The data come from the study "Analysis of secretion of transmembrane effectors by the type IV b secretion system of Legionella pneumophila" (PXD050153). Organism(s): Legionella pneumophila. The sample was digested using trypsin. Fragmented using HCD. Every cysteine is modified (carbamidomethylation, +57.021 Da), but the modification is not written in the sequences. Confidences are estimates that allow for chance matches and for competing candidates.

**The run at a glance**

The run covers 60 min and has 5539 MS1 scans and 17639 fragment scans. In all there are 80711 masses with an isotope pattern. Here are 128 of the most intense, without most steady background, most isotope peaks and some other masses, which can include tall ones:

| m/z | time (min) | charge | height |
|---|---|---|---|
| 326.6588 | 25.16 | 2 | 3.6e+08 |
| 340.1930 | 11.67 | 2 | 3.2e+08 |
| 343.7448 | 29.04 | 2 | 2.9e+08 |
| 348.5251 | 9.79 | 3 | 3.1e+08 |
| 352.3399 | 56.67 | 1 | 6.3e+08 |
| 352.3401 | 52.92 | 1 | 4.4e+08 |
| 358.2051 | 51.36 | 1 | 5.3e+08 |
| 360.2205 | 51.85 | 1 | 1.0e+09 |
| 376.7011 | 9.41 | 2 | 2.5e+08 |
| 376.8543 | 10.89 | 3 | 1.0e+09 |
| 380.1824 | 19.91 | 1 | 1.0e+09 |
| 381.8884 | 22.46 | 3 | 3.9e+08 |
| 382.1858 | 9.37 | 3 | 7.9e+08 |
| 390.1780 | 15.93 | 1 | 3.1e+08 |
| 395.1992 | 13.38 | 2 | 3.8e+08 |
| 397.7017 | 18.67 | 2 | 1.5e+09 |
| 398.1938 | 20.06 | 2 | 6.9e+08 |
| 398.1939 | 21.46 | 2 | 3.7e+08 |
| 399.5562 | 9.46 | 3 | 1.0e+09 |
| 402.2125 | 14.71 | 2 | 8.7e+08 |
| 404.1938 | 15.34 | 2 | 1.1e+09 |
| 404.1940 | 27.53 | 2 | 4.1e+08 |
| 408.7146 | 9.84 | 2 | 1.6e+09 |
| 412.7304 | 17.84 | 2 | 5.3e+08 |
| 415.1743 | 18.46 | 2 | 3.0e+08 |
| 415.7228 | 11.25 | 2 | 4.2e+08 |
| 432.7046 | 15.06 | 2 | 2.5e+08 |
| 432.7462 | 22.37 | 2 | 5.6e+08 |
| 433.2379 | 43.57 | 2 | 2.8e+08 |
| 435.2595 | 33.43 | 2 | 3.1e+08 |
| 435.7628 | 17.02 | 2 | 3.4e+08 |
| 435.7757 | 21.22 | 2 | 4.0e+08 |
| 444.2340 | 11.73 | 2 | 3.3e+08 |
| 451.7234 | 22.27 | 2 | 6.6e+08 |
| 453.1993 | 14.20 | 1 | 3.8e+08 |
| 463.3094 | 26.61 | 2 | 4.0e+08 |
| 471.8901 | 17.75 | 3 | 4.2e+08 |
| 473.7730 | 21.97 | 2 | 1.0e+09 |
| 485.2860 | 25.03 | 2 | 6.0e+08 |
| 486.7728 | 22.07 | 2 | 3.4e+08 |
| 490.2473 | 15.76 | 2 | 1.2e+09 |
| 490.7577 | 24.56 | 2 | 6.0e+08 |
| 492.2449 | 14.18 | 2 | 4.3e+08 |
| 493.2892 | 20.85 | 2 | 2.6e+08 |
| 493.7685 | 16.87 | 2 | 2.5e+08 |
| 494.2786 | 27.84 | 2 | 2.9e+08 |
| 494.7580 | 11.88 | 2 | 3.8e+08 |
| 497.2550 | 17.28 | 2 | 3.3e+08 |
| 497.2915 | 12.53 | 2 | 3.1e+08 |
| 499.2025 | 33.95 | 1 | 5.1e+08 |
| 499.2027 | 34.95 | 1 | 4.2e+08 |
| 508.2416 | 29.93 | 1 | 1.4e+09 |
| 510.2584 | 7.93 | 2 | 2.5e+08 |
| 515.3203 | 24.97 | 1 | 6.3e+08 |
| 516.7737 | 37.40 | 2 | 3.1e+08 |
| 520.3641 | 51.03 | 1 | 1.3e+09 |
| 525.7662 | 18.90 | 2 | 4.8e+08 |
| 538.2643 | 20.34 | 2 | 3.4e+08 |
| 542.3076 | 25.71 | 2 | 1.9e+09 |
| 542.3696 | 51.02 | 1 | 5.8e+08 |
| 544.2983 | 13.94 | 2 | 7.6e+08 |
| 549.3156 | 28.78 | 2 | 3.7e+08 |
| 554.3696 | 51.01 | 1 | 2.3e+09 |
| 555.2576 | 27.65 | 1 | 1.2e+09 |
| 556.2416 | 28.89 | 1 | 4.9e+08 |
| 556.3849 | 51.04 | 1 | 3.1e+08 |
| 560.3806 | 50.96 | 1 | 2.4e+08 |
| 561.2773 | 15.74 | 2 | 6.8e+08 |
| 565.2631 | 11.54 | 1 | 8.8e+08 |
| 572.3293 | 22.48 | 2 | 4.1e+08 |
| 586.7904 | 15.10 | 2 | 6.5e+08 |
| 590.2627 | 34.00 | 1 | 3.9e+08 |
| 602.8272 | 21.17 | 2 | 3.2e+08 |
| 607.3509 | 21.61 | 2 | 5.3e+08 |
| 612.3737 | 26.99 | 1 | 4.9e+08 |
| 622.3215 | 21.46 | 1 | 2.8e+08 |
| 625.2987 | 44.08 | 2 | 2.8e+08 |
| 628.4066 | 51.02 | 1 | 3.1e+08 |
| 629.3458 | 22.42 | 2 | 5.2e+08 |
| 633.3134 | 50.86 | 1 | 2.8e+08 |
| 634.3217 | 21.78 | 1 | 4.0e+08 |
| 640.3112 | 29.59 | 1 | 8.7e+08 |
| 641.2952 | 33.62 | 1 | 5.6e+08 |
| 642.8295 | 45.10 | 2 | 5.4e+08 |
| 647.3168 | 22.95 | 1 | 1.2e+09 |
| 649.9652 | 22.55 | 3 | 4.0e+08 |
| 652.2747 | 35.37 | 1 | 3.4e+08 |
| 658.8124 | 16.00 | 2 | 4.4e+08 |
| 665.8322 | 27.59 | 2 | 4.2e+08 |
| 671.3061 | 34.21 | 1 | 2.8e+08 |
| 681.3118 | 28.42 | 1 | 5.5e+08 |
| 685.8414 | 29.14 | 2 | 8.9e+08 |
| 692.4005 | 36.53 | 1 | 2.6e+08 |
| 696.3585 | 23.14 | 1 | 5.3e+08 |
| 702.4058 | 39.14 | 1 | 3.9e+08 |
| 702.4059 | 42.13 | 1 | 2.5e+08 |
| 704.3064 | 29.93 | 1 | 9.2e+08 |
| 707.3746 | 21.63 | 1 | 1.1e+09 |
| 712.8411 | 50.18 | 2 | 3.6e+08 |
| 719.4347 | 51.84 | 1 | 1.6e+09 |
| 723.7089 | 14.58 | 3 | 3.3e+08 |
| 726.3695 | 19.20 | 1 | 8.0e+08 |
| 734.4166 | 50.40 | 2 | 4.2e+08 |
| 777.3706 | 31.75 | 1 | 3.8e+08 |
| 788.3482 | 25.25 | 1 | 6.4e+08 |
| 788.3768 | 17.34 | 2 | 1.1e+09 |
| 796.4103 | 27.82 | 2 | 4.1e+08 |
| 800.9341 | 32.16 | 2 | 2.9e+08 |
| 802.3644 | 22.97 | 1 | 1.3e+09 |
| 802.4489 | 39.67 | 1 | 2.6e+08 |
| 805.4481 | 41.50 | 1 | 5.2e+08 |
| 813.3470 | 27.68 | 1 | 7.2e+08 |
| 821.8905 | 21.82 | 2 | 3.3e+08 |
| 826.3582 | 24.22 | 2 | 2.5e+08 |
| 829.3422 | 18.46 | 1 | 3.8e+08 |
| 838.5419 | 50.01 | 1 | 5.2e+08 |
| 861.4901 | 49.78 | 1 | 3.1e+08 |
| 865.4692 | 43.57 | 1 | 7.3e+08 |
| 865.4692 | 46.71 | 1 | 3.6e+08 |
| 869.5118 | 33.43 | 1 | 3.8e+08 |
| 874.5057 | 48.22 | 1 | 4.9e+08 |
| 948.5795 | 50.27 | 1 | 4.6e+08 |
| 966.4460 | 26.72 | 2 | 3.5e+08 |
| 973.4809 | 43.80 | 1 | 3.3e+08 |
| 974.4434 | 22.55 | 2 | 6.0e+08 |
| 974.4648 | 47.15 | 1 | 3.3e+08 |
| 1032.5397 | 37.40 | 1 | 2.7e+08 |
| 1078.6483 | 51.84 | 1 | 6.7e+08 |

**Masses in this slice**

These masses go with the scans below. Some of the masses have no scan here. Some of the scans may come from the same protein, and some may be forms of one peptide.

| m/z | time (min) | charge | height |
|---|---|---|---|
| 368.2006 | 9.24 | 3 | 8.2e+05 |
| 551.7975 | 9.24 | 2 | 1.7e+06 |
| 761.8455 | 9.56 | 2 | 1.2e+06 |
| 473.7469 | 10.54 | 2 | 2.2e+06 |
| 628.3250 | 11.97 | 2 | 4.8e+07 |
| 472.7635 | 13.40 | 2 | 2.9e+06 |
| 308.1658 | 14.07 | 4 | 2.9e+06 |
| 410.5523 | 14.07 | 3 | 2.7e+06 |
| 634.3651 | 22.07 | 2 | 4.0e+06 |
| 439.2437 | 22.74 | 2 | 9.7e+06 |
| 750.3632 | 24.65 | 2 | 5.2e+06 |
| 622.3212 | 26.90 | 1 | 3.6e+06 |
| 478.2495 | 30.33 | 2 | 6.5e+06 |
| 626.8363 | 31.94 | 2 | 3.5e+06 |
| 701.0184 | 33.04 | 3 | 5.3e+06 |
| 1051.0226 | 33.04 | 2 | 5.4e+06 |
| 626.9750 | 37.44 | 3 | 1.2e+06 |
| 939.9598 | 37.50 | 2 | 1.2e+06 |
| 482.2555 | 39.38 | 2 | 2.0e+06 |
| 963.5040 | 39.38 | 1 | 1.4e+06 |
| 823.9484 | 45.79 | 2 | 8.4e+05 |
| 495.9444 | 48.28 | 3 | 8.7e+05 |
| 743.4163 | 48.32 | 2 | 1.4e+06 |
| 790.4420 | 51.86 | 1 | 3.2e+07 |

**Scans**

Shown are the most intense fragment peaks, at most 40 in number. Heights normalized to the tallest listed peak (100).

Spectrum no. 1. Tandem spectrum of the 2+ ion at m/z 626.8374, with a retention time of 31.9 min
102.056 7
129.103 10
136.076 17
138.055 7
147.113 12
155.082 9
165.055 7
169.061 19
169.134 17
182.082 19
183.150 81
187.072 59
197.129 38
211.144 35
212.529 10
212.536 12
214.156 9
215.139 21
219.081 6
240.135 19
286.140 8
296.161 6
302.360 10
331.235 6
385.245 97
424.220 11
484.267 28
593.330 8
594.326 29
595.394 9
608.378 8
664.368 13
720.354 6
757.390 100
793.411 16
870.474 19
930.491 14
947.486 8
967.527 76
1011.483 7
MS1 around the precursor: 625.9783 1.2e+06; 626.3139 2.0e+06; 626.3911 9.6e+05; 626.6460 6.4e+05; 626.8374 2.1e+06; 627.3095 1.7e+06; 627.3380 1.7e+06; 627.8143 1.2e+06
Leading candidate: EGVPIYGLNYK
Assignment confidence: 0.90
Close rivals: none close
Source protein: Cytochrome c biogenesis protein CcmG, thiol-disulfide interchange protein DsbE (trxA_1, A0A128IFX1)
Peak assignments: 102.056 is a1, 129.103 is y1-18, 136.076 is immonium Y, 147.113 is y1, 169.061 is b2-18, 169.134 is int VP-28, 183.150 is int PI-28, 187.072 is b2, 197.129 is int VP, 211.144 is int PI, 286.140 is b3, 424.220 is y3, 484.267 is y8^2, 594.326 is y5, 757.390 is y6, 870.474 is y7, 967.527 is y8

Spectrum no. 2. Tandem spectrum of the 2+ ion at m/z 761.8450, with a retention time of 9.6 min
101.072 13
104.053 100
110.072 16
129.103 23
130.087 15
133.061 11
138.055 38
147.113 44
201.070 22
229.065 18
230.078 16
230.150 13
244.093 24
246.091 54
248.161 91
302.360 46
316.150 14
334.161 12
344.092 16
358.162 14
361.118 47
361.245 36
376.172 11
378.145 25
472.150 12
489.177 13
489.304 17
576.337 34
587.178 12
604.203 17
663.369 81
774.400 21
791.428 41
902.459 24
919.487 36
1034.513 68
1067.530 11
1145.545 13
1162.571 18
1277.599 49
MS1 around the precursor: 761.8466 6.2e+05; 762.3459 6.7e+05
Leading candidate: MNDQDQQSSQITK
Assignment confidence: 0.99
Close rivals: none close
Source protein: RNA polymerase sigma factor RpoD (rpoD, A0A2S6F425)
Peak assignments: 101.072 is immonium Q, 104.053 is immonium M, 129.103 is y1-18, 130.087 is y1-17, 147.113 is y1, 229.065 is b2-17, 230.078 is int ND, 230.150 is y2-18, 244.093 is int DQ, 246.091 is b2, 248.161 is y2, 344.092 is b3-17, 361.118 is b3, 361.245 is y3, 472.150 is b4-17, 489.177 is b4, 489.304 is y4, 576.337 is y5, 587.178 is b5-17, 604.203 is b5, 663.369 is y6, 774.400 is y7-17, 791.428 is y7, 902.459 is y8-17, 919.487 is y8, 1034.513 is y9, 1145.545 is y10-17, 1162.571 is y10, 1277.599 is y11

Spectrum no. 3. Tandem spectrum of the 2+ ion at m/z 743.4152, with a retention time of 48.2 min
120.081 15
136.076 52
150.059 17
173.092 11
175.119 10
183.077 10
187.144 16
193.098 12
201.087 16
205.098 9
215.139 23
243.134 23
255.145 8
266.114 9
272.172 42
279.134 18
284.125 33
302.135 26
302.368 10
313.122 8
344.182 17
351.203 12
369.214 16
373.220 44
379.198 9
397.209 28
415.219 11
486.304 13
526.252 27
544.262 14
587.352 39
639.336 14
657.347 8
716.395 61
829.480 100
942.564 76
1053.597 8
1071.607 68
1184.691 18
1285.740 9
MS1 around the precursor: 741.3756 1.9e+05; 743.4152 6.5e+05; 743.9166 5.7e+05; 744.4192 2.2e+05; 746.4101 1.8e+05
Leading candidate: EATLEILETLTPR
Assignment confidence: 0.99
Close rivals: none close
Source protein: RNA polymerase sigma factor RpoD (rpoD, A0A2S6F425)
Peak assignments: 173.092 is a2, 175.119 is y1, 183.077 is b2-18, 187.144 is int TL-28, 201.087 is b2, 215.139 is int TL, 243.134 is int LE, 255.145 is y2-17, 272.172 is y2, 284.125 is b3-18, 302.135 is b3, 344.182 is int TLE, 373.220 is y3, 397.209 is b4-18, 415.219 is b4, 486.304 is y4, 526.252 is b5-18, 544.262 is b5, 587.352 is y5, 639.336 is b6-18, 657.347 is b6, 716.395 is y6, 829.480 is y7, 942.564 is y8, 1053.597 is y9-18, 1071.607 is y9, 1184.691 is y10, 1285.740 is y11

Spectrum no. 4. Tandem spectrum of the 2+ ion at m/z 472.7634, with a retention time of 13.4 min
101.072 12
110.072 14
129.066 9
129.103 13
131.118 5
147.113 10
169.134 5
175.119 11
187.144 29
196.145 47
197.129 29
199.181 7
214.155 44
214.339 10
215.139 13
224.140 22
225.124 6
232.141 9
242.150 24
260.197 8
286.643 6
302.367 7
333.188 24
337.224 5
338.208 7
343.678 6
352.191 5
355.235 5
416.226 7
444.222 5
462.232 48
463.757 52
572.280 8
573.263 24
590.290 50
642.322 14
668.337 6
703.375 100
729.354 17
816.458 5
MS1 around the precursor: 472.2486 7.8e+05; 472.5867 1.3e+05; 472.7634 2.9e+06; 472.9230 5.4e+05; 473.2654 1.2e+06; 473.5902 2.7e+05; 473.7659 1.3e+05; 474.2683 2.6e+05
Leading candidate: QILQETGR
Assignment confidence: 0.99
Close rivals: none close
Source protein: RNA polymerase sigma factor RpoD (rpoD, A0A2S6F425)
Peak assignments: 101.072 is a1, 175.119 is y1, 214.155 is a2, 224.140 is b2-18, 225.124 is b2-17, 232.141 is y2, 242.150 is b2, 286.643 is y5-18^2, 333.188 is y3, 337.224 is b3-18, 338.208 is b3-17, 343.678 is y6-17^2, 352.191 is y6^2, 355.235 is b3, 444.222 is y4-18, 462.232 is y4, 463.757 is precursor-18^2, 572.280 is y5-18, 573.263 is y5-17, 590.290 is y5, 703.375 is y6, 816.458 is y7

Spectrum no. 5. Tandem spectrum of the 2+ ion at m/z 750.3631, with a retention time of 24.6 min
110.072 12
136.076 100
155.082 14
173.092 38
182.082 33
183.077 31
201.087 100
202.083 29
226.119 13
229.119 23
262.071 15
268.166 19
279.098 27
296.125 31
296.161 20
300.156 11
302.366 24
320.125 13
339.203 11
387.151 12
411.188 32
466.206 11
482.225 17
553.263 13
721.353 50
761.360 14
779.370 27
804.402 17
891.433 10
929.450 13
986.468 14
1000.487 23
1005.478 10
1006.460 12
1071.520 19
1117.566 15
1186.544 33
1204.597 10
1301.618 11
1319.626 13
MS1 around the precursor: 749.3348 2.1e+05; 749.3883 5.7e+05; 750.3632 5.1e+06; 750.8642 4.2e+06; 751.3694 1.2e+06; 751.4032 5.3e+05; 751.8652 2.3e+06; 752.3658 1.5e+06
Leading candidate: EAIDAAAHPQLSNY
Assignment confidence: 0.99
Close rivals: none close
Source protein: Endolytic murein transglycosylase (yceG, A0A378K454)
Peak assignments: 110.072 is immonium H, 136.076 is immonium Y, 173.092 is a2, 182.082 is y1, 183.077 is b2-18, 201.087 is b2, 202.083 is int SN, 226.119 is int PQ, 229.119 is int ID, 279.098 is y2-17, 296.125 is y2, 296.161 is b3-18, 300.156 is int AID, 339.203 is int PQL, 411.188 is b4-18, 482.225 is b5-18, 553.263 is b6-18, 721.353 is y6, 761.360 is b8-18, 779.370 is b8, 929.450 is y8, 986.468 is b10-18, 1000.487 is y9, 1071.520 is y10, 1117.566 is b11, 1186.544 is y11, 1204.597 is b12, 1301.618 is b13-17

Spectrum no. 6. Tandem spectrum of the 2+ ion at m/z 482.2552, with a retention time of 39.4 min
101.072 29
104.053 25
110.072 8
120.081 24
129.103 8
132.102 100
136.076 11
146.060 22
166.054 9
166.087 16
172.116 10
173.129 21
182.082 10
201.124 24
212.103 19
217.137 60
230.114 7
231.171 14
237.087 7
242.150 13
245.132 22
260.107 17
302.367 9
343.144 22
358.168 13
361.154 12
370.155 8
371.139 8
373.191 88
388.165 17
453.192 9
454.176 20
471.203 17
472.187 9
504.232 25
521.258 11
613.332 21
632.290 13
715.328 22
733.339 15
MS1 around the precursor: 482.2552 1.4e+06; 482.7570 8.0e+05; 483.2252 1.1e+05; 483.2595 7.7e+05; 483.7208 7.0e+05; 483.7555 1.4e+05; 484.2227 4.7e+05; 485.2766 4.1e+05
Leading candidate: MIQMQTVL
Assignment confidence: 0.99
Close rivals: none close
Source protein: Large ribosomal subunit protein uL14 (rplN, Q5ZYN3)
Peak assignments: 101.072 is immonium Q, 104.053 is immonium M, 132.102 is y1, 173.129 is int TV-28, 201.124 is int TV, 212.103 is int QT-18, 217.137 is a2, 230.114 is int QT, 231.171 is y2, 242.150 is int IQ, 245.132 is b2, 260.107 is int QM, 343.144 is int MQT-18, 361.154 is int MQT, 373.191 is b3, 388.165 is int QMQ, 504.232 is b4, 632.290 is b5, 715.328 is b6-18, 733.339 is b6

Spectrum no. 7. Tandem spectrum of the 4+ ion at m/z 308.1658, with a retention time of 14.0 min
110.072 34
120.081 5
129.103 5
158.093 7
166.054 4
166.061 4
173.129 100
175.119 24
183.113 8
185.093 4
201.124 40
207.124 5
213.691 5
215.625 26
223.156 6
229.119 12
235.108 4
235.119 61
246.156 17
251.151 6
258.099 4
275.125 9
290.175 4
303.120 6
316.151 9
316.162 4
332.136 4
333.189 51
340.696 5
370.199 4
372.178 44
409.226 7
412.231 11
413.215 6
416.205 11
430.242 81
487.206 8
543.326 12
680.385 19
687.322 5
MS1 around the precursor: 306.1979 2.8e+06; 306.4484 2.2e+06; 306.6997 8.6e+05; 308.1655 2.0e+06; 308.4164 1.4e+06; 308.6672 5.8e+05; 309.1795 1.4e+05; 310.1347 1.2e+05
Leading candidate: SLDPHHLPSAR
Assignment confidence: 0.99
Close rivals: none close
Source protein: Cytochrome c biogenesis protein CcmG, thiol-disulfide interchange protein DsbE (trxA_1, A0A128IFX1)
Peak assignments: 110.072 is immonium H, 158.093 is y1-17, 173.129 is a2, 175.119 is y1, 183.113 is b2-18, 185.093 is int PS, 201.124 is b2, 207.124 is int PH-28, 215.625 is y4^2, 223.156 is int HL-28, 229.119 is int LD, 235.119 is int PH, 246.156 is y2, 251.151 is int HL, 275.125 is int HH, 316.151 is b3, 316.162 is y3-17, 333.189 is y3, 340.696 is y6^2, 372.178 is int PHH, 409.226 is y7^2, 412.231 is y4-18, 413.215 is y4-17, 430.242 is y4, 487.206 is int DPHH, 543.326 is y5, 680.385 is y6, 687.322 is b6

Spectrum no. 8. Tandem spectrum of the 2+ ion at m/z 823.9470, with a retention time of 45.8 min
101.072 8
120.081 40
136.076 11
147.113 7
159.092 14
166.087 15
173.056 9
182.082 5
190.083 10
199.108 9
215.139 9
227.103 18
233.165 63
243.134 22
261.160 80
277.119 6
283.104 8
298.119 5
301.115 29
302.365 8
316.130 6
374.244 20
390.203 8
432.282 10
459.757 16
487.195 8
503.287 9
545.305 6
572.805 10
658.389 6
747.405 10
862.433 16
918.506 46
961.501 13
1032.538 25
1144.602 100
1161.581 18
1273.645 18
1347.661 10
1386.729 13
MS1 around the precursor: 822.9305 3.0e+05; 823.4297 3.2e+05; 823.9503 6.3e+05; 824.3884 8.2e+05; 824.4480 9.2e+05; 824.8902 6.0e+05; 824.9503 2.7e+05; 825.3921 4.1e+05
Leading candidate: unidentified

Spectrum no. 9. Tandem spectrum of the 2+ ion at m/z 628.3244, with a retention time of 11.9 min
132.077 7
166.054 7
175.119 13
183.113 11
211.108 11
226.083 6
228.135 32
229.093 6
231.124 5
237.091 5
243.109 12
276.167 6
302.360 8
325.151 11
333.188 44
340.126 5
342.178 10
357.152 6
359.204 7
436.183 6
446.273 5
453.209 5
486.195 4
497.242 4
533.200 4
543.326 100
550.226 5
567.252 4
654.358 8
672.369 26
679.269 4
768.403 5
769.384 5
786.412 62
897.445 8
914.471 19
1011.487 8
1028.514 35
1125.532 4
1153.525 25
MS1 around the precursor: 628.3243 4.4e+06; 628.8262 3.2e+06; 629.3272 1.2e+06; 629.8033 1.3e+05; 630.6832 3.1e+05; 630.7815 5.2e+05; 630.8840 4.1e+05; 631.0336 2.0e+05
Leading candidate: LNNQNEPIGTR
Assignment confidence: 0.99
Close rivals: none close
Source protein: Large ribosomal subunit protein uL14 (rplN, Q5ZYN3)
Peak assignments: 175.119 is y1, 211.108 is b2-17, 228.135 is b2, 229.093 is int NN, 243.109 is int NQ, 276.167 is y2, 325.151 is b3-17, 333.188 is y3, 342.178 is b3, 357.152 is int NNQ, 446.273 is y4, 453.209 is b4-17, 486.195 is int NQNE, 543.326 is y5, 567.252 is b5-17, 654.358 is y6-18, 672.369 is y6, 768.403 is y7-18, 769.384 is y7-17, 786.412 is y7, 897.445 is y8-17, 914.471 is y8, 1011.487 is y9-17, 1028.514 is y9, 1125.532 is y10-17

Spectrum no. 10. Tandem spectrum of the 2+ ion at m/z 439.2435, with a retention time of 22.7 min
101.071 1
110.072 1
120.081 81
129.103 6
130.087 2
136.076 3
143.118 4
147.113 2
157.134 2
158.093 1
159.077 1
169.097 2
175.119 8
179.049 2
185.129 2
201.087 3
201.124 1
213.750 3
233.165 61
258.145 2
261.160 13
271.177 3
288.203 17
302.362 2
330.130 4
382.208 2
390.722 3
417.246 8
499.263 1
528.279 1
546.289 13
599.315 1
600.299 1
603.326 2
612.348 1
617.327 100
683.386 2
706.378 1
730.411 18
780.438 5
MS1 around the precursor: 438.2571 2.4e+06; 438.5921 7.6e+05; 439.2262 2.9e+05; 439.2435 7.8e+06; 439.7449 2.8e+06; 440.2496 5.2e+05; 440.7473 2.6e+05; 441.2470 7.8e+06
Leading candidate: FLAEEIR
Assignment confidence: 0.99
Close rivals: none close
Source protein: RNA polymerase sigma factor RpoD (rpoD, A0A2S6F425)
Peak assignments: 120.081 is immonium F, 157.134 is int LA-28, 158.093 is y1-17, 175.119 is y1, 185.129 is int LA, 201.087 is int AE, 233.165 is a2, 261.160 is b2, 271.177 is y2-17, 288.203 is y2, 330.130 is int AEE, 417.246 is y3, 528.279 is y4-18, 546.289 is y4, 599.315 is y5-18, 600.299 is y5-17, 617.327 is y5, 730.411 is y6

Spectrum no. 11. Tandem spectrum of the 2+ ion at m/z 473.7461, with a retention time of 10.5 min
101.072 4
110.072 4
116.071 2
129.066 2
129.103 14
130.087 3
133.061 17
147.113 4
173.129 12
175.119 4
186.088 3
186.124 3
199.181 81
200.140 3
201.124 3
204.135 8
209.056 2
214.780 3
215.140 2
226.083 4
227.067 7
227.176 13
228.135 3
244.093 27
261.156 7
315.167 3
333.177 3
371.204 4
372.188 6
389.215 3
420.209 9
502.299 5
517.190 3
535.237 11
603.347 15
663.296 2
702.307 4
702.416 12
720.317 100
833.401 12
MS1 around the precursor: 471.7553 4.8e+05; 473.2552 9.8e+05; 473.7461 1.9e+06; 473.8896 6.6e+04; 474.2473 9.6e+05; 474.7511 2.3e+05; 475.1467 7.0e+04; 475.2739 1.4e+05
Leading candidate: LIGQDSEGK
Assignment confidence: 0.99
Close rivals: none close
Source protein: Cytochrome c biogenesis protein CcmG, thiol-disulfide interchange protein DsbE (trxA_1, A0A128IFX1)
Peak assignments: 101.072 is immonium Q, 129.103 is y1-18, 130.087 is y1-17, 147.113 is y1, 186.088 is int GQ, 186.124 is y2-18, 199.181 is a2, 204.135 is y2, 227.176 is b2, 244.093 is int QD, 315.167 is y3-18, 333.177 is y3, 420.209 is y4, 535.237 is y5, 663.296 is y6, 702.307 is y7-18, 720.317 is y7, 833.401 is y8

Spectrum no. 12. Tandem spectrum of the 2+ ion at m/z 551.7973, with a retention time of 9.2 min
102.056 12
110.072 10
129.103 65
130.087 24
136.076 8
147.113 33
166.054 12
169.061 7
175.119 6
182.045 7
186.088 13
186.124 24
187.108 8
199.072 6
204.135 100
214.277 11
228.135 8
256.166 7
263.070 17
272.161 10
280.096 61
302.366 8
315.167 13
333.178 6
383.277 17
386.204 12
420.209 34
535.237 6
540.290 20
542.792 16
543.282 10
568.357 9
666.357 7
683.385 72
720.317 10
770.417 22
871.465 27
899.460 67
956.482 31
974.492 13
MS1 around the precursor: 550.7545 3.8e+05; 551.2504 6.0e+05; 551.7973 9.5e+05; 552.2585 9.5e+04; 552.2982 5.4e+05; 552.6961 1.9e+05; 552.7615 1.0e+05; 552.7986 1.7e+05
Compared with scan 11, this peptide measures about 156.10 Da heavier. Recurring here: that scan's y1, y2, y3, y4, y5 and y7. Moved by the same mass: scan 11's b2 to 383.277 (b3 here).
Leading candidate: RLIGQDSEGK
Assignment confidence: 0.99
Close rivals: none close
Source protein: Cytochrome c biogenesis protein CcmG, thiol-disulfide interchange protein DsbE (trxA_1, A0A128IFX1)
Peak assignments: 102.056 is immonium E, 129.103 is y1-18, 130.087 is y1-17, 147.113 is y1, 186.088 is int GQ, 186.124 is y2-18, 187.108 is y2-17, 204.135 is y2, 315.167 is y3-18, 333.178 is y3, 383.277 is b3, 420.209 is y4, 535.237 is y5, 542.792 is precursor-18^2, 543.282 is precursor-17^2, 568.357 is b5, 666.357 is b6-17, 683.385 is b6, 720.317 is y7, 770.417 is b7, 871.465 is a8, 899.460 is b8, 956.482 is b9

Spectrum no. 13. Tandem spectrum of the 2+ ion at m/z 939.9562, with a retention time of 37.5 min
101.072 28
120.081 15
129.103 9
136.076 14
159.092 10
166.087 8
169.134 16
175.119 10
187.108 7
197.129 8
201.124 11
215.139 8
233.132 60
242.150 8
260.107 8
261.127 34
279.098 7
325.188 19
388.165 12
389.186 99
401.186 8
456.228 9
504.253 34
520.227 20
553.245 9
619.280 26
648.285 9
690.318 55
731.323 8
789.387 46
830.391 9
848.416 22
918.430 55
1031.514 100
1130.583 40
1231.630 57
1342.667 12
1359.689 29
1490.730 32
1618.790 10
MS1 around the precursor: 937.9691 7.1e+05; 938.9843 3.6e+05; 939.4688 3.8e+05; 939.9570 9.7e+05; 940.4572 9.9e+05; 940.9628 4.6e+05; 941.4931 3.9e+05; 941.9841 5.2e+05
Leading candidate: M(ox)IQMQTVLEVADNSGAR
Assignment confidence: 0.99
Close rivals: none close
Source protein: Large ribosomal subunit protein uL14 (rplN, Q5ZYN3)
Peak assignments: 101.072 is immonium Q, 175.119 is y1, 197.129 is b2-64, 201.124 is int TV, 233.132 is a2, 242.150 is int IQ, 260.107 is int QM, 261.127 is b2, 325.188 is b3-64, 388.165 is int QMQ, 389.186 is b3, 456.228 is b4-64, 504.253 is y5, 520.227 is b4, 619.280 is y6, 648.285 is b5, 690.318 is y7, 731.323 is b6-18, 789.387 is y8, 830.391 is b7-18, 918.430 is y9, 1031.514 is y10, 1130.583 is y11, 1231.630 is y12, 1342.667 is y13-17, 1359.689 is y13, 1490.730 is y14, 1618.790 is y15

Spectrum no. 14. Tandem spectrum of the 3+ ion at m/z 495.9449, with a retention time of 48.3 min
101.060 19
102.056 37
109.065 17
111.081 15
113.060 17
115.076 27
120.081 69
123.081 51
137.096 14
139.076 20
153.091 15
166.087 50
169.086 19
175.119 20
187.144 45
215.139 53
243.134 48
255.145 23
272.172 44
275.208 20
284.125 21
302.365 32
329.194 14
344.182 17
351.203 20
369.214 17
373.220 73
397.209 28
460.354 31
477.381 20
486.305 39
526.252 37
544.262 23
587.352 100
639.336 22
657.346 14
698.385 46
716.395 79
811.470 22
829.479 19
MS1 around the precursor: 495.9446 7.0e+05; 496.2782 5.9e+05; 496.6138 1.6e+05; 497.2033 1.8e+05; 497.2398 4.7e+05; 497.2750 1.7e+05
Same neutral mass as scan 3, at another charge and at about the same time. Recurring here: scan 3's b6, y1, y2, y3, y4, y5, y6 and y7.
Leading candidate: EATLEILETLTPR
Assignment confidence: 0.99
Close rivals: none close
Source protein: RNA polymerase sigma factor RpoD (rpoD, A0A2S6F425)
Peak assignments: 102.056 is a1, 175.119 is y1, 187.144 is int TL-28, 215.139 is int TL, 243.134 is int LE, 255.145 is y2-17, 272.172 is y2, 284.125 is b3-18, 344.182 is int TLE, 373.220 is y3, 397.209 is b4-18, 486.305 is y4, 526.252 is b5-18, 544.262 is b5, 587.352 is y5, 639.336 is b6-18, 657.346 is b6, 698.385 is y6-18, 716.395 is y6, 811.470 is y7-18, 829.479 is y7

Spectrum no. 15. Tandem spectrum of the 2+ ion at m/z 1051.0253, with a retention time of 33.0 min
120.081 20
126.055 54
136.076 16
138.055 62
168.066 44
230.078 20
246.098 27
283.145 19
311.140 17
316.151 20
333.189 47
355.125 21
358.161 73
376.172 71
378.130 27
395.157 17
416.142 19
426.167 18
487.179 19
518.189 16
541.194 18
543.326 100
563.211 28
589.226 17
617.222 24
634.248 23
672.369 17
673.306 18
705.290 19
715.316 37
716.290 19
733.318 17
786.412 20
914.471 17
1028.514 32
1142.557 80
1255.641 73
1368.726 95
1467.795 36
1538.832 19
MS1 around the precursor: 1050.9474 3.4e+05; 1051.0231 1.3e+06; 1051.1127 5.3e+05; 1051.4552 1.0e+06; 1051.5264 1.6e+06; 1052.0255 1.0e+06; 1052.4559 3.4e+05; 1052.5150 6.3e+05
Against scan 9, the neutral mass is about 845.40 Da heavier. Recurring here: scan 9's y3, y5, y6, y7, y8 and y9.
Leading candidate: FDDNAAVLLNNQNEPIGTR
Assignment confidence: 0.99
Close rivals: none close
Source protein: Large ribosomal subunit protein uL14 (rplN, Q5ZYN3)
Peak assignments: 120.081 is immonium F, 230.078 is int DN, 333.189 is y3, 378.130 is b3, 416.142 is int DDNA, 543.326 is y5, 563.211 is b5, 617.222 is b6-17, 634.248 is b6, 672.369 is y6, 716.290 is b7-17, 733.318 is b7, 786.412 is y7, 914.471 is y8, 1028.514 is y9, 1142.557 is y10, 1255.641 is y11, 1368.726 is y12, 1467.795 is y13, 1538.832 is y14

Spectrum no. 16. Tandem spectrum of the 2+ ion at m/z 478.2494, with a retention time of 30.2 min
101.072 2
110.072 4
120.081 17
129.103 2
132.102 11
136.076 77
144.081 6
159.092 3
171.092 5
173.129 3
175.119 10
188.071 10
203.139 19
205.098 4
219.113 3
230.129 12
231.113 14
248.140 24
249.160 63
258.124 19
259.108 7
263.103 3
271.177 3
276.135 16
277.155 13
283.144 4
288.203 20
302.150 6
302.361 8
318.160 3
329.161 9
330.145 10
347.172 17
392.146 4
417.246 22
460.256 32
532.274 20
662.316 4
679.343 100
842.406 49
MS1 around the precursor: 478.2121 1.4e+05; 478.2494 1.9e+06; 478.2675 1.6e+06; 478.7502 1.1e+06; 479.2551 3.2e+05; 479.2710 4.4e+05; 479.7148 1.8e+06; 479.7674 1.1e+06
Leading candidate: IYFDELR
Assignment confidence: 0.99
Close rivals: none close
Source protein: RNA polymerase sigma factor RpoD (rpoD, A0A2S6F425)
Peak assignments: 120.081 is immonium F, 136.076 is immonium Y, 175.119 is y1, 249.160 is a2, 258.124 is y4-17^2, 263.103 is int FD, 271.177 is y2-17, 277.155 is b2, 288.203 is y2, 392.146 is int FDE, 417.246 is y3, 532.274 is y4, 662.316 is y5-17, 679.343 is y5, 842.406 is y6

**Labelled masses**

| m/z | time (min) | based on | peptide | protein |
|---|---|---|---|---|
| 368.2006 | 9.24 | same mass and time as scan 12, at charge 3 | RLIGQDSEGK | Cytochrome c biogenesis protein CcmG, thiol-disulfide interchange protein DsbE (A0A128IFX1) |
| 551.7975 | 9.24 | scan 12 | RLIGQDSEGK | Cytochrome c biogenesis protein CcmG, thiol-disulfide interchange protein DsbE (A0A128IFX1) |
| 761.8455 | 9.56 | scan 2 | MNDQDQQSSQITK | rpoD |
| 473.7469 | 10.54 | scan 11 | LIGQDSEGK | Cytochrome c biogenesis protein CcmG, thiol-disulfide interchange protein DsbE (A0A128IFX1) |
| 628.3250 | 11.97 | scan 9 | LNNQNEPIGTR | rplN |
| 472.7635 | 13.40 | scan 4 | QILQETGR | rpoD |
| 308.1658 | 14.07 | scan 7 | SLDPHHLPSAR | Cytochrome c biogenesis protein CcmG, thiol-disulfide interchange protein DsbE (A0A128IFX1) |
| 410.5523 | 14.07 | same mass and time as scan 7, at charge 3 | SLDPHHLPSAR | Cytochrome c biogenesis protein CcmG, thiol-disulfide interchange protein DsbE (A0A128IFX1) |
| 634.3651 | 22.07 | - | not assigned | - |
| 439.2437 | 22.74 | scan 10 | FLAEEIR | rpoD |
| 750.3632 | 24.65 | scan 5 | EAIDAAAHPQLSNY | yceG |
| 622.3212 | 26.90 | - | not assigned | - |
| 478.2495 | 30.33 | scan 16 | IYFDELR | rpoD |
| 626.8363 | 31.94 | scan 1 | EGVPIYGLNYK | Cytochrome c biogenesis protein CcmG, thiol-disulfide interchange protein DsbE (A0A128IFX1) |
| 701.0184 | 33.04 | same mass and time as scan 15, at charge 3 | FDDNAAVLLNNQNEPIGTR | rplN |
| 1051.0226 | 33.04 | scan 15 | FDDNAAVLLNNQNEPIGTR | rplN |
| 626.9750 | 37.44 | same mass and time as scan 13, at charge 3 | M(ox)IQMQTVLEVADNSGAR | rplN |
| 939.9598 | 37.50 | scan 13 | M(ox)IQMQTVLEVADNSGAR | rplN |
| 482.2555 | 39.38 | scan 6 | MIQMQTVL | rplN |
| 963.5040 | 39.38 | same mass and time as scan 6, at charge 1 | MIQMQTVL | rplN |
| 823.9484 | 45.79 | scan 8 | not assigned | - |
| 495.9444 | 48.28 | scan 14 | EATLEILETLTPR | rpoD |
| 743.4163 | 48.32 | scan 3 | EATLEILETLTPR | rpoD |
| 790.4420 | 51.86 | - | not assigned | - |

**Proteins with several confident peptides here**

- Scans 1, 7, 11 and 12: 4 peptides of Cytochrome c biogenesis protein CcmG, thiol-disulfide interchange protein DsbE (trxA_1, A0A128IFX1). These scans cover residues 26-36, 91-101 and 119-128 of its 177 residues.
- Scans 2, 3, 4, 10, 14 and 16: 5 peptides of RNA polymerase sigma factor RpoD (rpoD, A0A2S6F425). These scans cover residues 5-17, 156-162, 224-230, 476-483 and 549-561 of its 623 residues.
- Scans 6, 9, 13 and 15: 4 peptides of Large ribosomal subunit protein uL14 (rplN, Q5ZYN3). These scans cover residues 1-17 and 79-97 of its 121 residues.